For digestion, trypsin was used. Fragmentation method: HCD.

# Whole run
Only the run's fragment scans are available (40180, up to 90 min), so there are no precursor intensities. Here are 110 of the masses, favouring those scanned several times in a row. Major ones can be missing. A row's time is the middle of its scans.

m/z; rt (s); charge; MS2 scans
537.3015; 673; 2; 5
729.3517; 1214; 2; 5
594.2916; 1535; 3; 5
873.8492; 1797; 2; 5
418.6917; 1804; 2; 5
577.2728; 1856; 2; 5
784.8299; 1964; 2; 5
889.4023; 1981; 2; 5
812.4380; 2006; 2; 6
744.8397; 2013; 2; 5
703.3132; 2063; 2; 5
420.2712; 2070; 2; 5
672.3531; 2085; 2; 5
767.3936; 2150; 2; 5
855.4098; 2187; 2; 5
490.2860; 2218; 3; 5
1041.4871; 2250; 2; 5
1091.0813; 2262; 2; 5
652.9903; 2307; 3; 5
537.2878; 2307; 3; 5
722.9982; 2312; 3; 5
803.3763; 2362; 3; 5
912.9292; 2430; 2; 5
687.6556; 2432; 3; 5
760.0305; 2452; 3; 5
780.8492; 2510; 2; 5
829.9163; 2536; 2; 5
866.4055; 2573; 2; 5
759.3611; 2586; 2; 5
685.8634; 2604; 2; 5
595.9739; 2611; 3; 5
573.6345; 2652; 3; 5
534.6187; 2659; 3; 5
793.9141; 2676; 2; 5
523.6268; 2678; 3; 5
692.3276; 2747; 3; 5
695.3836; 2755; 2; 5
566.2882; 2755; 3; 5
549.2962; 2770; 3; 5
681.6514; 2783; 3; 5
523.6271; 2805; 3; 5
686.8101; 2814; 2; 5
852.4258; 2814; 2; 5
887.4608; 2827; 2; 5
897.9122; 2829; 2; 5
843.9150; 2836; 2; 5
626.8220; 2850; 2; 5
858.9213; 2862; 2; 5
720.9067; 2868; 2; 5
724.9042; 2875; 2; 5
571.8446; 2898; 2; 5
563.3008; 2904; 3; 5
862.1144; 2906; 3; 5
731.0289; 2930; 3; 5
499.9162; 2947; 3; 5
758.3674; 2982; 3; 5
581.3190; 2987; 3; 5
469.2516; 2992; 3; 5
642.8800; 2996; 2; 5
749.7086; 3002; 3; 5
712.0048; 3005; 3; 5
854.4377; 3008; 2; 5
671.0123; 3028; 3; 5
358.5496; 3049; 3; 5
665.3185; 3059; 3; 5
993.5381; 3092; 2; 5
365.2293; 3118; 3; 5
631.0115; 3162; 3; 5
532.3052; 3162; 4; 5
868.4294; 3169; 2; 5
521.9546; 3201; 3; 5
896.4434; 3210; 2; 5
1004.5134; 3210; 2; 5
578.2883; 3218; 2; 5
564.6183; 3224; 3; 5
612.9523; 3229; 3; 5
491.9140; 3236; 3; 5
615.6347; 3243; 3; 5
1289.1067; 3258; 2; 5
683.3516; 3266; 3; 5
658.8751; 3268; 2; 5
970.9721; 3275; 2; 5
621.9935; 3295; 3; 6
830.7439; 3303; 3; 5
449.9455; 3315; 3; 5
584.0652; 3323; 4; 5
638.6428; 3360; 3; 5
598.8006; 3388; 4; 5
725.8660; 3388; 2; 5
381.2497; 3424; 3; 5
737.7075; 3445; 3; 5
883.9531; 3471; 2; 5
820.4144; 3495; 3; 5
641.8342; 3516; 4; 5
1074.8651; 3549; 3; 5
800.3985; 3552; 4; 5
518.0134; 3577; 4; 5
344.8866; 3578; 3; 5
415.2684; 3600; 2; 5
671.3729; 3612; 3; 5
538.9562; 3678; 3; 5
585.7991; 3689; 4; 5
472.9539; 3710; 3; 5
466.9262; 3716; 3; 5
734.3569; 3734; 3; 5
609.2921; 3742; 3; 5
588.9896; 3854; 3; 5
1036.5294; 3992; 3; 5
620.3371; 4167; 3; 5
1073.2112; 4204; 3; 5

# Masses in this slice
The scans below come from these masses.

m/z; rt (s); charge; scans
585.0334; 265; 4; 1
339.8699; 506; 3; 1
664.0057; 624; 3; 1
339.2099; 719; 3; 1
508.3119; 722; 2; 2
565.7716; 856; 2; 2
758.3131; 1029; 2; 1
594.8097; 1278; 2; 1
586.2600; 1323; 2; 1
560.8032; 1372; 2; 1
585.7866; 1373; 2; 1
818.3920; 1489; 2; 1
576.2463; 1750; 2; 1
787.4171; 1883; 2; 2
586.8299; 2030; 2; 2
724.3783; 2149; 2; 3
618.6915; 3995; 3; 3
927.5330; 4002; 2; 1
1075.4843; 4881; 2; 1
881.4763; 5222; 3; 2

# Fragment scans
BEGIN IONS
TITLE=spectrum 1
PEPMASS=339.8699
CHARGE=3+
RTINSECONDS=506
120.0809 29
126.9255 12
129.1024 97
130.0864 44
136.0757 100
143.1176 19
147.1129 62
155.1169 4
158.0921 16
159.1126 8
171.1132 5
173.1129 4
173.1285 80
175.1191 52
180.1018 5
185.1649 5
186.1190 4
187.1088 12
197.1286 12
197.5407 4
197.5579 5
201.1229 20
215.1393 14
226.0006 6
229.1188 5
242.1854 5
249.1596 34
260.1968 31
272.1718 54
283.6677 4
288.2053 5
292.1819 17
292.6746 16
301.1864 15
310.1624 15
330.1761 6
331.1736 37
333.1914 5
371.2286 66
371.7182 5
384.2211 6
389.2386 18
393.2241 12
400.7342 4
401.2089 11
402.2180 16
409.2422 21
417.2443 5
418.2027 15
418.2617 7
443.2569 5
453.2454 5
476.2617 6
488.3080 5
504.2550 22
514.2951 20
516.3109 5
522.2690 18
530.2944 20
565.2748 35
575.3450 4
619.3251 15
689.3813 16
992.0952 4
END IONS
Best candidate: SIKNSVEIK (very high)
Interpreted peaks: {"147.1129": "y1 +K", "260.1968": "y2 +I", "389.2386": "y3 +E", "488.3080": "y4 +V", "575.3450": "y5 +S", "689.3813": "y6 +N", "409.2422": "y7^2+ +K", "201.1229": "b2 +SI", "443.2569": "b4 +KN", "530.2944": "b5 +S", "129.1024": "y1-H2O", "130.0864": "y1-NH3", "242.1854": "y2-H2O", "371.2286": "y3-H2O", "186.1190": "y3-H2O^2+", "400.7342": "y7-NH3^2+", "173.1285": "a2", "330.1761": "internal KNS"}

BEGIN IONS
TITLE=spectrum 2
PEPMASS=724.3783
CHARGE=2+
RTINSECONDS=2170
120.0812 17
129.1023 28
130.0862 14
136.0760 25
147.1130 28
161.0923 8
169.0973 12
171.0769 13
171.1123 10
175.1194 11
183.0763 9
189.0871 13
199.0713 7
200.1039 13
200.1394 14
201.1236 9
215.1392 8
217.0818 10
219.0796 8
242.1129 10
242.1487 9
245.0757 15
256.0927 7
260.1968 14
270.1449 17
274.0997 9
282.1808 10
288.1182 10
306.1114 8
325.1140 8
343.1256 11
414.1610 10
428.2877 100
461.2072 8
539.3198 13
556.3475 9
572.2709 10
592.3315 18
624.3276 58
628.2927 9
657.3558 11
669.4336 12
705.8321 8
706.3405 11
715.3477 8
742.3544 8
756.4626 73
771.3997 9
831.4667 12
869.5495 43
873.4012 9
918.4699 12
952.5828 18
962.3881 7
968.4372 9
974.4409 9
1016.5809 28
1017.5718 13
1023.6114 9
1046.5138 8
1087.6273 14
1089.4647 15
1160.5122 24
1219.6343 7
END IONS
Best candidate: GDTSAM(+15.99)ISLQPALK (very high)
Interpreted peaks: {"147.1130": "y1 +K", "260.1968": "y2 +L", "428.2877": "y4 +PA", "556.3475": "y5 +Q", "669.4336": "y6 +L", "756.4626": "y7 +S", "869.5495": "y8 +I", "1016.5809": "y9 +M(+15.99)", "1087.6273": "y10 +A", "274.0997": "b3 +GDT", "129.1023": "y1-H2O", "130.0862": "y1-NH3", "539.3198": "y5-NH3", "952.5828": "y9-CH4SO", "256.0927": "b3-H2O", "343.1256": "b4-H2O", "414.1610": "b5-H2O", "628.2927": "b7-CH4SO", "282.1808": "internal PAL", "306.1114": "internal SAM(+15.99)"}

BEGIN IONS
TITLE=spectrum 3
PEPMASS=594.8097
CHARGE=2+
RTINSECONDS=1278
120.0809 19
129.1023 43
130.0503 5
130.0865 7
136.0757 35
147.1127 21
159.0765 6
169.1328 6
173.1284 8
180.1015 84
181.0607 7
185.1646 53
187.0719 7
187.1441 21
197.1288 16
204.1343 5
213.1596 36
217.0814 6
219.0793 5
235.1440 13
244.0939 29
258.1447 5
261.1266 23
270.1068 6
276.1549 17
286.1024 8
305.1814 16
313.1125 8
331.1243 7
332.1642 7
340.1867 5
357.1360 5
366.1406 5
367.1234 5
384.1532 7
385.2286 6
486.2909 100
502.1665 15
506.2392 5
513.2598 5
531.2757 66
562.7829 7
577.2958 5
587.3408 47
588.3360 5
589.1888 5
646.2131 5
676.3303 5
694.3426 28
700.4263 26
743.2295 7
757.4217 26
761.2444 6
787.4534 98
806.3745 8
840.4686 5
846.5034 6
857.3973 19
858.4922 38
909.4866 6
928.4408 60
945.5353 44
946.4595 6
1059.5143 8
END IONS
Best candidate: GGESASITPLEK (very high)
Interpreted peaks: {"147.1127": "y1 +K", "276.1549": "y2 +E", "486.2909": "y4 +PL", "587.3408": "y5 +T", "700.4263": "y6 +I", "787.4534": "y7 +S", "858.4922": "y8 +A", "945.5353": "y9 +S", "244.0939": "b3 +GGE", "331.1243": "b4 +S", "129.1023": "y1-H2O", "130.0865": "y1-NH3", "258.1447": "y2-H2O", "385.2286": "y7-H2O^2+", "313.1125": "b4-H2O", "384.1532": "b5-H2O", "340.1867": "internal PLE"}

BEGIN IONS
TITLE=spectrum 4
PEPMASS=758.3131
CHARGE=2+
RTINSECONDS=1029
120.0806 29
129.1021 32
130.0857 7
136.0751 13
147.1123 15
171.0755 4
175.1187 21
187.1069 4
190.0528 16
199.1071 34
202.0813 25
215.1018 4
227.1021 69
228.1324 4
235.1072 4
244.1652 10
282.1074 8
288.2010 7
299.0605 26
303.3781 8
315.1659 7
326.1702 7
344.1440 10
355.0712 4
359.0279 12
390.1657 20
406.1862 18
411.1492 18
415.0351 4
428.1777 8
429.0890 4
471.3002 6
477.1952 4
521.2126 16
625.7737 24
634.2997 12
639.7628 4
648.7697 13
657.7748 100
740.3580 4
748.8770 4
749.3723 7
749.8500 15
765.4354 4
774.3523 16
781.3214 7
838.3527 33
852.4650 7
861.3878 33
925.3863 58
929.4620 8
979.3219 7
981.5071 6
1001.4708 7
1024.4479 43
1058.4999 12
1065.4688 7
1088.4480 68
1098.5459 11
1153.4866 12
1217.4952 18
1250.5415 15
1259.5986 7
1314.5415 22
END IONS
Best candidate: SNPEYSGM(+15.99)LDC(+57.02)AR (very high)
Interpreted peaks: {"175.1187": "y1 +R", "406.1862": "y3 +C(+57.02)A", "521.2126": "y4 +D", "634.2997": "y5 +L", "838.3527": "y7 +GM(+15.99)", "925.3863": "y8 +S", "1088.4480": "y9 +Y", "1217.4952": "y10 +E", "1314.5415": "y11 +P", "657.7748": "y11^2+", "202.0813": "b2 +SN", "428.1777": "b4 +PE", "774.3523": "y7-CH4SO", "861.3878": "y8-CH4SO", "1024.4479": "y9-CH4SO", "1153.4866": "y10-CH4SO", "1250.5415": "y11-CH4SO", "625.7737": "y11-CH4SO^2+", "648.7697": "y11-H2O^2+", "282.1074": "b3-NH3", "411.1492": "b4-NH3", "199.1071": "internal PE-CO", "227.1021": "internal PE", "390.1657": "internal PEY", "477.1952": "internal PEYS", "136.0751": "imm Y"}
Probably co-isolated: QEYDESGPSIVHR, charge 2, m/z 758.85; its peaks: y7 765.4354, y8 852.4650, y9 981.5071, y11 1259.5986

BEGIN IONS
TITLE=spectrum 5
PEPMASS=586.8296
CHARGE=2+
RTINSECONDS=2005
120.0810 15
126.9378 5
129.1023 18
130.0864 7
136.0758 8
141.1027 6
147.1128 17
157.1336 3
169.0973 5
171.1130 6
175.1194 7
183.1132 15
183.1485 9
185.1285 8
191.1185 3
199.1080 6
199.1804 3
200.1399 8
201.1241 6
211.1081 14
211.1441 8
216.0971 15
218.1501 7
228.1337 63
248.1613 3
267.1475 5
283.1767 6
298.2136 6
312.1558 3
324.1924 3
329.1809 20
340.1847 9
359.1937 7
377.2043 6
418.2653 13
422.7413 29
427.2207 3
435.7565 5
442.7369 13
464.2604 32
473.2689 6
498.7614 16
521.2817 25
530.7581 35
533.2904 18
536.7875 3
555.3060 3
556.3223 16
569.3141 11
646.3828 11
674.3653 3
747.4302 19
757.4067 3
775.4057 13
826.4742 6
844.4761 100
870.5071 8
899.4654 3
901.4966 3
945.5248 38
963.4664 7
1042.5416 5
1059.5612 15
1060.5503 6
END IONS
Best candidate: INTPTIDSLAK (very high)
Interpreted peaks: {"147.1128": "y1 +K", "218.1501": "y2 +A", "418.2653": "y4 +SL", "533.2904": "y5 +D", "267.1475": "y5^2+", "646.3828": "y6 +I", "747.4302": "y7 +T", "844.4761": "y8 +P", "422.7413": "y8^2+", "945.5248": "y9 +T", "473.2689": "y9^2+", "1059.5612": "y10 +N", "228.1337": "b2 +IN", "329.1809": "b3 +T", "129.1023": "y1-H2O", "130.0864": "y1-NH3", "201.1241": "y2-NH3", "826.4742": "y8-H2O", "464.2604": "y9-H2O^2+", "1042.5416": "y10-NH3", "521.2817": "y10-H2O^2+", "211.1081": "b2-NH3", "312.1558": "b3-NH3", "200.1399": "a2", "157.1336": "internal LA-CO", "171.1130": "internal TP-CO", "185.1285": "internal LA", "199.1080": "internal TP", "216.0971": "internal NT", "427.2207": "internal PTID"}

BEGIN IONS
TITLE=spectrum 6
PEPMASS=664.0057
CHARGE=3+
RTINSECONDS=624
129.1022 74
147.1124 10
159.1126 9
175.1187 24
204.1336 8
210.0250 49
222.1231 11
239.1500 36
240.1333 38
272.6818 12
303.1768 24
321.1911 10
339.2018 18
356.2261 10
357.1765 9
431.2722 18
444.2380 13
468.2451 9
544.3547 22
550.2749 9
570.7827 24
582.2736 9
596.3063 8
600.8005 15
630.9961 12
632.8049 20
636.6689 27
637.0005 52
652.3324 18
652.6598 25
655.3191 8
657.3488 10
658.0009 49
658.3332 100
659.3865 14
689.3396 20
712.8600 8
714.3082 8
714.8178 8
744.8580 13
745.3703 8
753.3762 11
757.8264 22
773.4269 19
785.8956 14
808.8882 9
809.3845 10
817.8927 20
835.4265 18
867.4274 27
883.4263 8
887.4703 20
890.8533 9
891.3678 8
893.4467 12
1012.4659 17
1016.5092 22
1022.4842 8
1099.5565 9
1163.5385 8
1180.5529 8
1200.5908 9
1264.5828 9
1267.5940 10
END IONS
Best candidate: QKVEQLTM(+15.99)ENNDLKQR (very high)
Interpreted peaks: {"175.1187": "y1 +R", "303.1768": "y2 +Q", "431.2722": "y3 +K", "544.3547": "y4 +L", "272.6818": "y4^2+", "659.3865": "y5 +D", "773.4269": "y6 +N", "887.4703": "y7 +N", "444.2380": "y7^2+", "1016.5092": "y8 +E", "1163.5385": "y9 +M(+15.99)", "582.2736": "y9^2+", "1264.5828": "y10 +T", "632.8049": "y10^2+", "689.3396": "y11^2+ +L", "753.3762": "y12^2+ +Q", "817.8927": "y13^2+ +E", "867.4274": "y14^2+ +V", "356.2261": "b3 +QKV", "321.1911": "y5-H2O^2+", "550.2749": "y9-CH4SO^2+", "1200.5908": "y10-CH4SO", "600.8005": "y10-CH4SO^2+", "744.8580": "y12-NH3^2+", "785.8956": "y13-CH4SO^2+", "808.8882": "y13-H2O^2+", "809.3845": "y13-NH3^2+", "835.4265": "y14-CH4SO^2+", "239.1500": "b2-H2O", "240.1333": "b2-NH3", "339.2018": "b3-NH3", "468.2451": "b4-NH3", "596.3063": "b5-NH3", "714.8178": "b12-H2O^2+", "658.0009": "p-H2O^3+", "658.3332": "p-NH3^3+", "357.1765": "internal VEQ"}

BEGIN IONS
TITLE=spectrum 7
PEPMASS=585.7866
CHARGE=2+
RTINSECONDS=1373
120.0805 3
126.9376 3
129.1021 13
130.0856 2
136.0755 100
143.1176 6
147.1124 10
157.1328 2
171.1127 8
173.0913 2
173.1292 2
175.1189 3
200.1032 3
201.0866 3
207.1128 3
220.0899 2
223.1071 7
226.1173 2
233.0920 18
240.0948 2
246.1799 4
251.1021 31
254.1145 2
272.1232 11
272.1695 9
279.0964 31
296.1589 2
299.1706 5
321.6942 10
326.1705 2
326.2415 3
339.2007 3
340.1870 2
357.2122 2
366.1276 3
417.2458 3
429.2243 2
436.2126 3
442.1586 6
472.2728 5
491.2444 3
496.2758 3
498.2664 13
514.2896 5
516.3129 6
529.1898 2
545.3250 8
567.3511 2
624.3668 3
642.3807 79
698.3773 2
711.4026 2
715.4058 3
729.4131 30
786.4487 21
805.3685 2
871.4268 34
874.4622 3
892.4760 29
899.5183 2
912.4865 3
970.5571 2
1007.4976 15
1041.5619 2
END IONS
Best candidate: YDYSPPTTVK (very high)
Interpreted peaks: {"147.1124": "y1 +K", "246.1799": "y2 +V", "545.3250": "y5 +PTT", "642.3807": "y6 +P", "321.6942": "y6^2+", "729.4131": "y7 +S", "892.4760": "y8 +Y", "1007.4976": "y9 +D", "279.0964": "b2 +YD", "442.1586": "b3 +Y", "529.1898": "b4 +S", "129.1021": "y1-H2O", "130.0856": "y1-NH3", "624.3668": "y6-H2O", "711.4026": "y7-H2O", "874.4622": "y8-H2O", "251.1021": "a2", "296.1589": "internal PPT", "366.1276": "internal DYS", "496.2758": "internal PPTTV", "136.0755": "imm Y"}

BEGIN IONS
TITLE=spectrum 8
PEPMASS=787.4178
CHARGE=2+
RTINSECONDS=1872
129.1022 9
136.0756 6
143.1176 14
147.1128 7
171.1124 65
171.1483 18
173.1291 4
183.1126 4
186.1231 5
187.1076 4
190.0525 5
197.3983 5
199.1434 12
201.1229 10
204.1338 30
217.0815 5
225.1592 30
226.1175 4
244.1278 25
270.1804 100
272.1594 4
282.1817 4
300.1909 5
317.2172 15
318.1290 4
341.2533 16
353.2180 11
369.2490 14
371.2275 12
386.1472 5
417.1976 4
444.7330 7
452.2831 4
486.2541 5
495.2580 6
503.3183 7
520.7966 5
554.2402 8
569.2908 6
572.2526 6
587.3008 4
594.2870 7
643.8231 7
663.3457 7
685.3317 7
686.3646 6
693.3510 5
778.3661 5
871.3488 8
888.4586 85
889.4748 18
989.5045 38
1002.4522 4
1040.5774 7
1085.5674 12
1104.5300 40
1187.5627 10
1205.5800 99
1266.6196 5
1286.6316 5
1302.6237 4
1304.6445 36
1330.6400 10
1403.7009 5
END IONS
Best candidate: VAVVTDTPQC(+57.02)SVIGK (very high)
Interpreted peaks: {"147.1128": "y1 +K", "204.1338": "y2 +G", "317.2172": "y3 +I", "503.3183": "y5 +SV", "663.3457": "y6 +C(+57.02)", "888.4586": "y8 +PQ", "444.7330": "y8^2+", "989.5045": "y9 +T", "495.2580": "y9^2+", "1104.5300": "y10 +D", "1205.5800": "y11 +T", "1304.6445": "y12 +V", "171.1124": "b2 +VA", "270.1804": "b3 +V", "369.2490": "b4 +V", "686.3646": "b7 +TDT", "129.1022": "y1-H2O", "186.1231": "y2-H2O", "187.1076": "y2-NH3", "300.1909": "y3-NH3", "486.2541": "y9-H2O^2+", "1187.5627": "y11-H2O", "594.2870": "y11-H2O^2+", "1286.6316": "y12-H2O", "643.8231": "y12-H2O^2+", "693.3510": "y13-H2O^2+", "452.2831": "b5-H2O", "143.1176": "a2", "341.2533": "a4", "171.1483": "internal VV-CO", "173.1291": "internal VT-CO", "183.1126": "internal VT-H2O", "199.1434": "internal VV", "201.1229": "internal VT", "217.0815": "internal TD", "226.1175": "internal PQ", "318.1290": "internal TDT", "371.2275": "internal AVVT", "386.1472": "internal PQC(+57.02)", "417.1976": "internal VTDT", "572.2526": "internal PQC(+57.02)SV", "685.3317": "internal PQC(+57.02)SVI"}

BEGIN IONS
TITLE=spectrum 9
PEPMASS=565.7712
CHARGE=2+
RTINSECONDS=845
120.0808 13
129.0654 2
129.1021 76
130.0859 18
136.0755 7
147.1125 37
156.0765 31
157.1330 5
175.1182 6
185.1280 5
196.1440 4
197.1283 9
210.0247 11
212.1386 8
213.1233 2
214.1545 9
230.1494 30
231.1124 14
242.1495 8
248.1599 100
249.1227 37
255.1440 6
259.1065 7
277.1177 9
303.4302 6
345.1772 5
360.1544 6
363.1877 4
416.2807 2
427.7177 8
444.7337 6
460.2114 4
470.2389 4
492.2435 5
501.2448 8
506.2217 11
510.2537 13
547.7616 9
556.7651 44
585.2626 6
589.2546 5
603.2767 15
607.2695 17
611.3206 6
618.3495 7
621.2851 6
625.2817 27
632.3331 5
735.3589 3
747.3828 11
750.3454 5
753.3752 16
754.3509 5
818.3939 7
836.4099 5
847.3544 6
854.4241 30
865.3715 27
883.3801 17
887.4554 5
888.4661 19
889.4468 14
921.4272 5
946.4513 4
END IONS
Best candidate: EFTKDFDTK (very high)
Interpreted peaks: {"147.1125": "y1 +K", "248.1599": "y2 +T", "363.1877": "y3 +D", "510.2537": "y4 +F", "625.2817": "y5 +D", "753.3752": "y6 +K", "854.4241": "y7 +T", "427.7177": "y7^2+", "501.2448": "y8^2+ +F", "277.1177": "b2 +EF", "621.2851": "b5 +TKD", "883.3801": "b7 +FD", "129.1021": "y1-H2O", "130.0859": "y1-NH3", "230.1494": "y2-H2O", "345.1772": "y3-H2O", "492.2435": "y4-H2O", "607.2695": "y5-H2O", "735.3589": "y6-H2O", "836.4099": "y7-H2O", "259.1065": "b2-H2O", "360.1544": "b3-H2O", "603.2767": "b5-H2O", "750.3454": "b6-H2O", "865.3715": "b7-H2O", "249.1227": "a2", "556.7651": "p-H2O^2+", "506.2217": "internal KDFD", "120.0808": "imm F"}

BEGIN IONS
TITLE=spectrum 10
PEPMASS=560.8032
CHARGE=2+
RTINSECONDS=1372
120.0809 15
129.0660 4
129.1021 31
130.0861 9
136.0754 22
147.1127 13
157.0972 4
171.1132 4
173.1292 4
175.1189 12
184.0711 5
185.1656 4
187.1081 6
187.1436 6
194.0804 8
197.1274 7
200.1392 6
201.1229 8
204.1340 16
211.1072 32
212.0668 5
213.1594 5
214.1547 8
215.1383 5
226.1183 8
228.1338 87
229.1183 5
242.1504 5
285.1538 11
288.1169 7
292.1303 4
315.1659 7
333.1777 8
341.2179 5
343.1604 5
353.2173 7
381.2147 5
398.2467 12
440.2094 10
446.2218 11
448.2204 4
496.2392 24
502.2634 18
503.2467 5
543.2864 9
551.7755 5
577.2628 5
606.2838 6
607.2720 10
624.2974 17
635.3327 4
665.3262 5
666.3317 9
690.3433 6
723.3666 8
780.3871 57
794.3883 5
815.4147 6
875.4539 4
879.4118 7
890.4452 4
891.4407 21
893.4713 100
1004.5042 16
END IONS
Best candidate: VQLGVQYEGK (very high)
Interpreted peaks: {"147.1127": "y1 +K", "204.1340": "y2 +G", "333.1777": "y3 +E", "496.2392": "y4 +Y", "624.2974": "y5 +Q", "723.3666": "y6 +V", "780.3871": "y7 +G", "893.4713": "y8 +L", "228.1338": "b2 +VQ", "341.2179": "b3 +L", "129.1021": "y1-H2O", "130.0861": "y1-NH3", "187.1081": "y2-NH3", "315.1659": "y3-H2O", "606.2838": "y5-H2O", "607.2720": "y5-NH3", "875.4539": "y8-H2O", "1004.5042": "y9-NH3", "502.2634": "y9-H2O^2+", "211.1072": "b2-NH3", "381.2147": "b4-NH3", "200.1392": "a2", "157.0972": "internal GV", "171.1132": "internal LG", "214.1547": "internal QL-CO", "242.1504": "internal QL", "285.1538": "internal GVQ", "292.1303": "internal QY", "448.2204": "internal GVQY", "136.0754": "imm Y"}

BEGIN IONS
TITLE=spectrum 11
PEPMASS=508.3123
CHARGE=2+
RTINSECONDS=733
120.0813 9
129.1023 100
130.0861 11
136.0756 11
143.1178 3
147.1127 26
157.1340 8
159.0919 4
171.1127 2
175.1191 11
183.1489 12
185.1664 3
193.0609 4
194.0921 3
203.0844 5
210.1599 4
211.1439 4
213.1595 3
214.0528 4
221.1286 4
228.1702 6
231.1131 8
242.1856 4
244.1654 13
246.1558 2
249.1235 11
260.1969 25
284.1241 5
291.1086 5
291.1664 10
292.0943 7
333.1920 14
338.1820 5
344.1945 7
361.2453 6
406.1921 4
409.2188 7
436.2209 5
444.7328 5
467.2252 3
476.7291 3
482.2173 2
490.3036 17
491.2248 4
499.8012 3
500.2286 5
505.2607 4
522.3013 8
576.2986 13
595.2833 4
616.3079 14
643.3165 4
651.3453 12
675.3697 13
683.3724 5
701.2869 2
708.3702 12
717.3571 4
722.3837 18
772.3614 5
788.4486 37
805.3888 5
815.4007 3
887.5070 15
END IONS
Best candidate: KVLVAVDGSK (very high)
Interpreted peaks: {"147.1127": "y1 +K", "291.1664": "y3 +GS", "406.1921": "y4 +D", "505.2607": "y5 +V", "576.2986": "y6 +A", "675.3697": "y7 +V", "338.1820": "y7^2+", "788.4486": "y8 +L", "228.1702": "b2 +KV", "129.1023": "y1-H2O", "130.0861": "y1-NH3", "210.1599": "b2-H2O", "211.1439": "b2-NH3", "499.8012": "p-NH3^2+"}

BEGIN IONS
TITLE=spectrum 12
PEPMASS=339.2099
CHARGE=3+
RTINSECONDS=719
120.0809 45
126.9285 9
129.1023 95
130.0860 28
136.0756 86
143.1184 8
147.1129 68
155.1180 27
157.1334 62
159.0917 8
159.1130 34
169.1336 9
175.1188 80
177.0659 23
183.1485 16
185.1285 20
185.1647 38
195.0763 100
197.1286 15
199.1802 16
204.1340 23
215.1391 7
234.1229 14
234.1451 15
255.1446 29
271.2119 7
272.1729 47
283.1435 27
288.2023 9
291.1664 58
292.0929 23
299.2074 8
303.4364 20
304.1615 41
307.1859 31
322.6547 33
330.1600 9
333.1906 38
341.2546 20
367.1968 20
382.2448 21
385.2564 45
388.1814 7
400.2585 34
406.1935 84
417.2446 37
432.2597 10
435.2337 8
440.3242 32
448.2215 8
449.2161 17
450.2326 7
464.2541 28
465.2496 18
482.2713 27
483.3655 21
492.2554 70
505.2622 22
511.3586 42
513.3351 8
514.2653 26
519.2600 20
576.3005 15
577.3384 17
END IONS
The same neutral mass as scan 11, at another charge and at about the same time. The peaks in common include that scan's y1, y3, y4, y5 and y6.
Best candidate: KVLVAVDGSK (very high)
Interpreted peaks: {"147.1129": "y1 +K", "234.1451": "y2 +S", "291.1664": "y3 +G", "406.1935": "y4 +D", "505.2622": "y5 +V", "576.3005": "y6 +A", "341.2546": "b3 +KVL", "440.3242": "b4 +V", "511.3586": "b5 +A", "129.1023": "y1-H2O", "130.0860": "y1-NH3", "388.1814": "y4-H2O", "483.3655": "a5"}

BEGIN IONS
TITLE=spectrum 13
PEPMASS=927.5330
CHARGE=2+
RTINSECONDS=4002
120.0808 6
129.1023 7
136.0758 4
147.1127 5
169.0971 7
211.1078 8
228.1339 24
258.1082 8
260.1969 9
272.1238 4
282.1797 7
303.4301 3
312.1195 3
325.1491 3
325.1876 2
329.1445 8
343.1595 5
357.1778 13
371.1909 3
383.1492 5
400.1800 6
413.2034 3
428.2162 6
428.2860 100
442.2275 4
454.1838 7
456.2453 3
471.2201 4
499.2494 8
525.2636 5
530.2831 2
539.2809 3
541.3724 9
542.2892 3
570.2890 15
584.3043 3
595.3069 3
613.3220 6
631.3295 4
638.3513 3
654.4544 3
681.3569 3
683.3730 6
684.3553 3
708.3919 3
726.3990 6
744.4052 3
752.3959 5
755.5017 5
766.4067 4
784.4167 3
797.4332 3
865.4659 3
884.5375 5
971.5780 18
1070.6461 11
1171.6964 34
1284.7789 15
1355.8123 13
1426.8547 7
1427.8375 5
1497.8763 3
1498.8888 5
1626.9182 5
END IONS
Best candidate: VQEAAAITVTN(+0.98)TLIPALK (very high)
Interpreted peaks: {"147.1127": "y1 +K", "260.1969": "y2 +L", "428.2860": "y4 +PA", "541.3724": "y5 +I", "654.4544": "y6 +L", "755.5017": "y7 +T", "971.5780": "y9 +TN(+0.98)", "1070.6461": "y10 +V", "1171.6964": "y11 +T", "1284.7789": "y12 +I", "1355.8123": "y13 +A", "1426.8547": "y14 +A", "1497.8763": "y15 +A", "1626.9182": "y16 +E", "228.1339": "b2 +VQ", "357.1778": "b3 +E", "428.2162": "b4 +A", "499.2494": "b5 +A", "570.2890": "b6 +A", "683.3730": "b7 +I", "784.4167": "b8 +T", "129.1023": "y1-H2O", "211.1078": "b2-NH3", "766.4067": "b8-H2O", "542.2892": "a6", "169.0971": "internal PA", "258.1082": "internal QE", "272.1238": "internal EAA", "282.1797": "internal IPA", "329.1445": "internal QEA", "343.1595": "internal EAAA", "400.1800": "internal QEAA", "1498.8888": "y15 M+1"}

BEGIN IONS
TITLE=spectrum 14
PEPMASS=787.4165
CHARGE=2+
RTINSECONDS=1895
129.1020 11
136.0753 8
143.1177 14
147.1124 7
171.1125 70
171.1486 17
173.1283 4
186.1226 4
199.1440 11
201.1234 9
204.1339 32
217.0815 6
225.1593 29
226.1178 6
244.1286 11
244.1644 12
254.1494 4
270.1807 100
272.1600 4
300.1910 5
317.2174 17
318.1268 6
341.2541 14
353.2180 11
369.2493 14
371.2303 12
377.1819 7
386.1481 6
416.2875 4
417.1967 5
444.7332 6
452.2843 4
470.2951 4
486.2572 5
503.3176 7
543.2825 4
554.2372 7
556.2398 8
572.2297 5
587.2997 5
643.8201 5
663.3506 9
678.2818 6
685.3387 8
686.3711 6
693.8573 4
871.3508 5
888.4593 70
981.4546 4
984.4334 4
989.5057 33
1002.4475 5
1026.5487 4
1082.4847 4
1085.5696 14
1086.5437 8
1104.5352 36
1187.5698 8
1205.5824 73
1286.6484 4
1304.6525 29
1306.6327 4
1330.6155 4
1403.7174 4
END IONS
Same precursor as scan 8 and at about the same time. The peaks in common include scan 8's y5, y6, y8, y8^2+, y9, y10, y11 and y12.
Best candidate: VAVVTDTPQC(+57.02)SVIGK (very high)
Interpreted peaks: {"147.1124": "y1 +K", "204.1339": "y2 +G", "317.2174": "y3 +I", "416.2875": "y4 +V", "503.3176": "y5 +S", "663.3506": "y6 +C(+57.02)", "888.4593": "y8 +PQ", "444.7332": "y8^2+", "989.5057": "y9 +T", "1104.5352": "y10 +D", "1205.5824": "y11 +T", "1304.6525": "y12 +V", "1403.7174": "y13 +V", "171.1125": "b2 +VA", "270.1807": "b3 +V", "369.2493": "b4 +V", "470.2951": "b5 +T", "686.3711": "b7 +DT", "129.1020": "y1-H2O", "186.1226": "y2-H2O", "300.1910": "y3-NH3", "1187.5698": "y11-H2O", "1286.6484": "y12-H2O", "643.8201": "y12-H2O^2+", "452.2843": "b5-H2O", "143.1177": "a2", "341.2541": "a4", "171.1486": "internal VV-CO", "173.1283": "internal VT-CO", "199.1440": "internal VV", "201.1234": "internal VT", "217.0815": "internal TD", "226.1178": "internal PQ", "318.1268": "internal TDT", "371.2303": "internal AVVT", "386.1481": "internal PQC(+57.02)", "417.1967": "internal VTDT"}

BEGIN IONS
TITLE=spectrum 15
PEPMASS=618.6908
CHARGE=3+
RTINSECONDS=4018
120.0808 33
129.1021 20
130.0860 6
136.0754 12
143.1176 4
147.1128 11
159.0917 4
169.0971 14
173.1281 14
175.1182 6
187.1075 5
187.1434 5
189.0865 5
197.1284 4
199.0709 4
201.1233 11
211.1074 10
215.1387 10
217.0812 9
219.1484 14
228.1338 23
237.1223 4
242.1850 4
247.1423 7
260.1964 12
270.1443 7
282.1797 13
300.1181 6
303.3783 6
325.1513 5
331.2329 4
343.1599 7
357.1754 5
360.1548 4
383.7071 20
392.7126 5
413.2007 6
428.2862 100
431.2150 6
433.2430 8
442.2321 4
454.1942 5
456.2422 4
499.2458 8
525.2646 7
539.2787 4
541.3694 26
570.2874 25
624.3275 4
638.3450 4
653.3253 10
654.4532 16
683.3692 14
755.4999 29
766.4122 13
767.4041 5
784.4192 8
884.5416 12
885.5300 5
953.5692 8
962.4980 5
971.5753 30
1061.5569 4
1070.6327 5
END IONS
The same neutral mass as scan 13, in a different charge state and at about the same time. The peaks in common include scan 13's b8, y1, y2, y4, y5, y6, y7 and y9.
Best candidate: VQEAAAITVTN(+0.98)TLIPALK (high)
Interpreted peaks: {"147.1128": "y1 +K", "260.1964": "y2 +L", "331.2329": "y3 +A", "428.2862": "y4 +P", "541.3694": "y5 +I", "654.4532": "y6 +L", "755.4999": "y7 +T", "971.5753": "y9 +TN(+0.98)", "228.1338": "b2 +VQ", "357.1754": "b3 +E", "499.2458": "b5 +AA", "570.2874": "b6 +A", "683.3692": "b7 +I", "784.4192": "b8 +T", "129.1021": "y1-H2O", "130.0860": "y1-NH3", "242.1850": "y2-H2O", "953.5692": "y9-H2O", "211.1074": "b2-NH3", "766.4122": "b8-H2O", "169.0971": "internal PA", "173.1281": "internal TV-CO", "187.1434": "internal IT-CO", "189.0865": "internal TN(+0.98)-CO", "197.1284": "internal IT-H2O", "199.0709": "internal TN(+0.98)-H2O", "201.1233": "internal TV", "215.1387": "internal IT", "217.0812": "internal TN(+0.98)", "282.1797": "internal IPA", "343.1599": "internal EAAA", "431.2150": "internal TN(+0.98)TL"}

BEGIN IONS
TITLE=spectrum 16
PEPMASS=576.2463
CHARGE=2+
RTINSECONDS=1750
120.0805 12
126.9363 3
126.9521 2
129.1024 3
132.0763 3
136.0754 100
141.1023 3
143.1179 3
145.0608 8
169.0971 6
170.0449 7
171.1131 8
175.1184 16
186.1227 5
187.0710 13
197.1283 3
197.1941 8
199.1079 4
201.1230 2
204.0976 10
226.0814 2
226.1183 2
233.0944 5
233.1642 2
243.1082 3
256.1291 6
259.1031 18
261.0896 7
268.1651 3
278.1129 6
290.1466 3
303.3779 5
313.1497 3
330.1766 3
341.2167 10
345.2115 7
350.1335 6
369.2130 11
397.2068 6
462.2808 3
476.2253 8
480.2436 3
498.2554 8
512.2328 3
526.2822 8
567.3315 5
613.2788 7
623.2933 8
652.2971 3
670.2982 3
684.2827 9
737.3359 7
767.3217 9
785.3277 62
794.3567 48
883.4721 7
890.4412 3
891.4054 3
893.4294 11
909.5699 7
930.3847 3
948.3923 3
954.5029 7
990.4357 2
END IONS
Best candidate: TPGIEDGDYNA (very high)
Interpreted peaks: {"204.0976": "y2 +NA", "199.1079": "b2 +TP", "256.1291": "b3 +G", "369.2130": "b4 +I", "498.2554": "b5 +E", "613.2788": "b6 +D", "670.2982": "b7 +G", "785.3277": "b8 +D", "948.3923": "b9 +Y", "187.0710": "y2-NH3", "350.1335": "y3-NH3", "480.2436": "b5-H2O", "652.2971": "b7-H2O", "767.3217": "b8-H2O", "930.3847": "b9-H2O", "171.1131": "a2", "341.2167": "a4", "268.1651": "internal PGI", "278.1129": "internal YN", "397.2068": "internal PGIE", "512.2328": "internal PGIED", "136.0754": "imm Y"}

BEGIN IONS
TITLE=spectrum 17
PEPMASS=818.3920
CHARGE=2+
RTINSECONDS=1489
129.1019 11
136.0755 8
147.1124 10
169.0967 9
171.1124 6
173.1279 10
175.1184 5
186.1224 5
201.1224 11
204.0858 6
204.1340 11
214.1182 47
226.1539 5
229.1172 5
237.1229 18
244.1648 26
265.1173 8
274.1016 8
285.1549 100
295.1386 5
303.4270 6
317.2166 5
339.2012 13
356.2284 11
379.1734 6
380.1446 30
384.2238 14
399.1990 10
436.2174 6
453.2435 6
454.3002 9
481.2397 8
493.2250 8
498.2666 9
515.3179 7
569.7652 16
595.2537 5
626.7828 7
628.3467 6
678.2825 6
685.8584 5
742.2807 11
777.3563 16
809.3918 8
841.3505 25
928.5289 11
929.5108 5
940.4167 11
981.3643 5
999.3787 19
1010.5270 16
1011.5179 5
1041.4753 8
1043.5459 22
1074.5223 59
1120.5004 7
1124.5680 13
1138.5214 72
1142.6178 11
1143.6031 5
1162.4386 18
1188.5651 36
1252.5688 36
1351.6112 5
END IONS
Best candidate: VNAVNPTVVM(+15.99)TDM(+15.99)GR (very high)
Interpreted peaks: {"175.1184": "y1 +R", "379.1734": "y3 +M(+15.99)G", "595.2537": "y5 +TD", "742.2807": "y6 +M(+15.99)", "841.3505": "y7 +V", "940.4167": "y8 +V", "1041.4753": "y9 +T", "1138.5214": "y10 +P", "569.7652": "y10^2+", "1252.5688": "y11 +N", "626.7828": "y11^2+", "1351.6112": "y12 +V", "214.1182": "b2 +VN", "285.1549": "b3 +A", "384.2238": "b4 +V", "498.2666": "b5 +N", "678.2825": "y6-CH4SO", "777.3563": "y7-CH4SO", "1074.5223": "y10-CH4SO", "1120.5004": "y10-H2O", "1188.5651": "y11-CH4SO", "481.2397": "b5-NH3", "1124.5680": "b11-H2O", "186.1224": "a2", "356.2284": "a4", "809.3918": "p-H2O^2+", "171.1124": "internal AV", "173.1279": "internal TV-CO", "201.1224": "internal TV", "399.1990": "internal NAVN"}

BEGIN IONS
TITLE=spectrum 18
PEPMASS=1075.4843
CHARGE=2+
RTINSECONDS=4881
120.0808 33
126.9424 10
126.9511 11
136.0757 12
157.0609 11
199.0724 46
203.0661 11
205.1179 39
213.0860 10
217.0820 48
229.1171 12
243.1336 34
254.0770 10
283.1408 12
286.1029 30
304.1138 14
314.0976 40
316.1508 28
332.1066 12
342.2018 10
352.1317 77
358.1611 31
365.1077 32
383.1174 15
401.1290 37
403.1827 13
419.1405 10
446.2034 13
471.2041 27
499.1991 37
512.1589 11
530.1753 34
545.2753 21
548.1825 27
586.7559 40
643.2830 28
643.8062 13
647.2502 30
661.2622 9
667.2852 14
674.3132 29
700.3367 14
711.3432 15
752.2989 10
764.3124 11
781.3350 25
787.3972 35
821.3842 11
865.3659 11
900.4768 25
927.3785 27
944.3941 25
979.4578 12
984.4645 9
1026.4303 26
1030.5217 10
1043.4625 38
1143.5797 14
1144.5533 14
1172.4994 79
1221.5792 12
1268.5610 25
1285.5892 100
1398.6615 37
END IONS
Best candidate: FGM(+15.99)FPANYVELIEDSSEVS (very high)
Interpreted peaks: {"205.1179": "y2 +VS", "752.2989": "y7", "865.3659": "y8 +I", "352.1317": "b3 +FGM(+15.99)", "499.1991": "b4 +F", "667.2852": "b6 +PA", "781.3350": "b7 +N", "944.3941": "b8 +Y", "1043.4625": "b9 +V", "1172.4994": "b10 +E", "1285.5892": "b11 +L", "1398.6615": "b12 +I", "316.1508": "y3-H2O", "403.1827": "y4-H2O", "764.3124": "b7-NH3", "927.3785": "b8-NH3", "979.4578": "b9-CH4SO", "1026.4303": "b9-NH3", "1268.5610": "b11-NH3", "471.2041": "a4", "199.0724": "internal SE-H2O", "203.0661": "internal DS", "217.0820": "internal SE", "229.1171": "internal VE", "243.1336": "internal EL", "283.1408": "internal PAN", "286.1029": "internal SSE-H2O", "304.1138": "internal SSE", "314.0976": "internal EDS-H2O", "332.1066": "internal EDS", "342.2018": "internal VEL", "358.1611": "internal IED", "419.1405": "internal EDSS", "446.2034": "internal PANY", "674.3132": "internal PANYVE", "120.0808": "imm F", "136.0757": "imm Y"}

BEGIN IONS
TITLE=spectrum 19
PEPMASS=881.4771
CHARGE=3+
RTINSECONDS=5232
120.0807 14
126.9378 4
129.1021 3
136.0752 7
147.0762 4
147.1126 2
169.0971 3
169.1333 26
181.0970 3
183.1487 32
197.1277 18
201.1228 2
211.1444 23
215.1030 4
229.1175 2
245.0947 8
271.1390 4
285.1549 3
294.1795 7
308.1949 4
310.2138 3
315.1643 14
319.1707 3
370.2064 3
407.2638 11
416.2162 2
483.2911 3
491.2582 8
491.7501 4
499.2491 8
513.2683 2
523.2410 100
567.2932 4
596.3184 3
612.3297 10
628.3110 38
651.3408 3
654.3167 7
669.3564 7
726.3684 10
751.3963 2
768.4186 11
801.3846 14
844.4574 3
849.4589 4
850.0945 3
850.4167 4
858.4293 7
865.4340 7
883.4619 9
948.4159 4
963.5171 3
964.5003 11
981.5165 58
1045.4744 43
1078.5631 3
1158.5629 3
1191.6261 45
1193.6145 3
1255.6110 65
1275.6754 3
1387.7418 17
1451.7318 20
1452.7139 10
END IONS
Best candidate: VDVGQIGVNVPIPVPLPM(+15.99)FSFTGSR (high)
Interpreted peaks: {"319.1707": "y3 +GSR", "567.2932": "y5 +FT", "654.3167": "y6 +S", "801.3846": "y7 +F", "948.4159": "y8 +M(+15.99)", "1045.4744": "y9 +P", "523.2410": "y9^2+", "1158.5629": "y10 +L", "1255.6110": "y11 +P", "628.3110": "y11^2+", "1451.7318": "y13 +PV", "726.3684": "y13^2+", "215.1030": "b2 +VD", "499.2491": "b5 +VGQ", "612.3297": "b6 +I", "669.3564": "b7 +G", "768.4186": "b8 +V", "1387.7418": "y13-CH4SO", "651.3408": "b7-H2O", "751.3963": "b8-NH3", "865.4340": "b9-NH3", "963.5171": "b10-H2O", "964.5003": "b10-NH3", "169.1333": "internal VP-CO", "183.1487": "internal PI-CO", "197.1277": "internal VP", "211.1444": "internal PI", "245.0947": "internal PM(+15.99)", "271.1390": "internal GVN", "285.1549": "internal VGQ", "294.1795": "internal PVP", "308.1949": "internal PIP", "310.2138": "internal VPI", "370.2064": "internal GVNV", "407.2638": "internal VPIP", "120.0807": "imm F"}

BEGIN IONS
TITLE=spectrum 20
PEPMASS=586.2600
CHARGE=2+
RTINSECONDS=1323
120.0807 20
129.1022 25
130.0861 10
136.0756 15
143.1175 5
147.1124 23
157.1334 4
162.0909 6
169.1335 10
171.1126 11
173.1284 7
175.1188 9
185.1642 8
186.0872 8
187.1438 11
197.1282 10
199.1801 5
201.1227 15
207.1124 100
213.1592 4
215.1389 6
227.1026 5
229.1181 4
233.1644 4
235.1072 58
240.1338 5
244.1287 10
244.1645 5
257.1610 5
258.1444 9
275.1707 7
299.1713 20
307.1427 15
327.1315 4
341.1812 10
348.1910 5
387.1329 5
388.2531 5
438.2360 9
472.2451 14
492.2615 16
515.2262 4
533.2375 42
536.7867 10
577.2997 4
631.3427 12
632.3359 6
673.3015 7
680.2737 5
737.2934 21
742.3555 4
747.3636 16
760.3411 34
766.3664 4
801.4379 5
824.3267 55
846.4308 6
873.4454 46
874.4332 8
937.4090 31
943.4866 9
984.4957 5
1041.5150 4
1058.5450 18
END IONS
Best candidate: SFLSGM(+15.99)PEC(+57.02)K (very high)
Interpreted peaks: {"147.1124": "y1 +K", "307.1427": "y2 +C(+57.02)", "533.2375": "y4 +PE", "680.2737": "y5 +M(+15.99)", "737.2934": "y6 +G", "824.3267": "y7 +S", "937.4090": "y8 +L", "235.1072": "b2 +SF", "348.1910": "b3 +L", "129.1022": "y1-H2O", "130.0861": "y1-NH3", "515.2262": "y4-H2O", "207.1124": "a2", "173.1284": "internal LS-CO", "201.1227": "internal LS", "227.1026": "internal PE", "240.1338": "internal LSG-H2O", "258.1444": "internal LSG", "387.1329": "internal PEC(+57.02)", "120.0807": "imm F"}
Probably co-isolated: LGQLENEIQK, charge 2, m/z 586.32; its peaks: b2 171.1126, y2 275.1707, b3 299.1713, y3 388.2531, y5 631.3427, y9 1058.5450

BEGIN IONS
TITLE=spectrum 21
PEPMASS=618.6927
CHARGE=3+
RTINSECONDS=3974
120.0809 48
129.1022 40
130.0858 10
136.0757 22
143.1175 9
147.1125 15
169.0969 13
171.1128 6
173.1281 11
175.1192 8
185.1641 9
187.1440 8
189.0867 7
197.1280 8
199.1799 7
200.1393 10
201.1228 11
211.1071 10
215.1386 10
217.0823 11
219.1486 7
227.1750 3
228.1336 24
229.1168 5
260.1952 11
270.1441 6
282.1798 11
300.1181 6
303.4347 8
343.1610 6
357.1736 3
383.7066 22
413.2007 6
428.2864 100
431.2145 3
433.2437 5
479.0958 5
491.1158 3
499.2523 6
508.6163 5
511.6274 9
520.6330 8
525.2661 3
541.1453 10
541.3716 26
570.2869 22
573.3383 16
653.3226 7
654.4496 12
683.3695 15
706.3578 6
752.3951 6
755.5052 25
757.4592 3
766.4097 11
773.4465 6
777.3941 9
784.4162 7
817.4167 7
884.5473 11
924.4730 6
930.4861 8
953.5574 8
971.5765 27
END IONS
The same neutral mass as scan 13, in a different charge state and at about the same time. The peaks in common include scan 13's b8, y1, y2, y4, y5, y6, y7 and y9.
Best candidate: VQEAAAITVTN(+0.98)TLIPALK (high)
Interpreted peaks: {"147.1125": "y1 +K", "260.1952": "y2 +L", "428.2864": "y4 +PA", "541.3716": "y5 +I", "654.4496": "y6 +L", "755.5052": "y7 +T", "971.5765": "y9 +TN(+0.98)", "228.1336": "b2 +VQ", "357.1736": "b3 +E", "499.2523": "b5 +AA", "570.2869": "b6 +A", "683.3695": "b7 +I", "784.4162": "b8 +T", "129.1022": "y1-H2O", "130.0858": "y1-NH3", "953.5574": "y9-H2O", "211.1071": "b2-NH3", "766.4097": "b8-H2O", "200.1393": "a2", "169.0969": "internal PA", "173.1281": "internal TV-CO", "187.1440": "internal IT-CO", "189.0867": "internal TN(+0.98)-CO", "197.1280": "internal IT-H2O", "199.1799": "internal LI-CO", "201.1228": "internal TV", "215.1386": "internal IT", "217.0823": "internal TN(+0.98)", "227.1750": "internal LI", "282.1798": "internal IPA", "343.1610": "internal EAAA", "431.2145": "internal TN(+0.98)TL"}

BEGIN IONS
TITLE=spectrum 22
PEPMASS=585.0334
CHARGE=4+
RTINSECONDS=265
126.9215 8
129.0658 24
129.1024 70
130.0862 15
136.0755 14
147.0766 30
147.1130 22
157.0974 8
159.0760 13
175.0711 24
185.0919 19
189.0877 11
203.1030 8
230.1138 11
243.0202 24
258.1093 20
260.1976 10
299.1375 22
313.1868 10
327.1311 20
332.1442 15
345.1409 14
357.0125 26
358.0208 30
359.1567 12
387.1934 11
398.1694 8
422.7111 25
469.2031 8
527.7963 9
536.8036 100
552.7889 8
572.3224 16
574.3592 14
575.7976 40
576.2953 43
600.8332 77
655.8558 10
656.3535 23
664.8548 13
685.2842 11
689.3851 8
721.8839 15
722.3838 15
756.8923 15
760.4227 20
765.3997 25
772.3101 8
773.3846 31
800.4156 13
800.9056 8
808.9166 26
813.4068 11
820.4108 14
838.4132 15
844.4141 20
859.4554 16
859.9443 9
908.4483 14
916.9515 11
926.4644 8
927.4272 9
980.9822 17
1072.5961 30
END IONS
Best candidate: SSTTGADTSSNQGAPSKADEGKIK (very high)
Interpreted peaks: {"147.1130": "y1 +K", "260.1976": "y2 +I", "574.3592": "y5 +EGK", "689.3851": "y6 +D", "760.4227": "y7 +A", "1072.5961": "y10 +PSK", "536.8036": "y10^2+", "572.3224": "y11^2+ +A", "600.8332": "y12^2+ +G", "664.8548": "y13^2+ +Q", "721.8839": "y14^2+ +N", "765.3997": "y15^2+ +S", "808.9166": "y16^2+ +S", "916.9515": "y18^2+ +DT", "980.9822": "y20^2+ +GA", "175.0711": "b2 +SS", "129.1024": "y1-H2O", "130.0862": "y1-NH3", "527.7963": "y10-H2O^2+", "655.8558": "y13-H2O^2+", "656.3535": "y13-NH3^2+", "756.8923": "y15-NH3^2+", "908.4483": "y18-NH3^2+", "258.1093": "b3-H2O", "359.1567": "b4-H2O", "147.0766": "a2", "129.0658": "internal GA", "157.0974": "internal PS-CO", "159.0760": "internal TG", "185.0919": "internal PS", "189.0877": "internal ST", "203.1030": "internal TT", "230.1138": "internal TGA", "313.1868": "internal PSK", "345.1409": "internal TGAD", "722.3838": "y14^2+ M+1"}

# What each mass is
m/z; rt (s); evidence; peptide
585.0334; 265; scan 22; SSTTGADTSSNQGAPSKADEGKIK
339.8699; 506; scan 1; SIKNSVEIK
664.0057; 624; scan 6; QKVEQLTM(+15.99)ENNDLKQR
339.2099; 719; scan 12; KVLVAVDGSK
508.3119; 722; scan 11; KVLVAVDGSK
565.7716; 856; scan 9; EFTKDFDTK
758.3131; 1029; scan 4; SNPEYSGM(+15.99)LDC(+57.02)AR
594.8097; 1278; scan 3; GGESASITPLEK
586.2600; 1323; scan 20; SFLSGM(+15.99)PEC(+57.02)K
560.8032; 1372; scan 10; VQLGVQYEGK
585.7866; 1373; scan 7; YDYSPPTTVK
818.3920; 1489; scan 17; VNAVNPTVVM(+15.99)TDM(+15.99)GR
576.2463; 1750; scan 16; TPGIEDGDYNA
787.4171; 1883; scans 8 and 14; VAVVTDTPQC(+57.02)SVIGK
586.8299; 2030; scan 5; INTPTIDSLAK
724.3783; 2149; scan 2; GDTSAM(+15.99)ISLQPALK
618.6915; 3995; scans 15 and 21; VQEAAAITVTN(+0.98)TLIPALK
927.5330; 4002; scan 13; VQEAAAITVTN(+0.98)TLIPALK
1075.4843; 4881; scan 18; FGM(+15.99)FPANYVELIEDSSEVS
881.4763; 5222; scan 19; VDVGQIGVNVPIPVPLPM(+15.99)FSFTGSR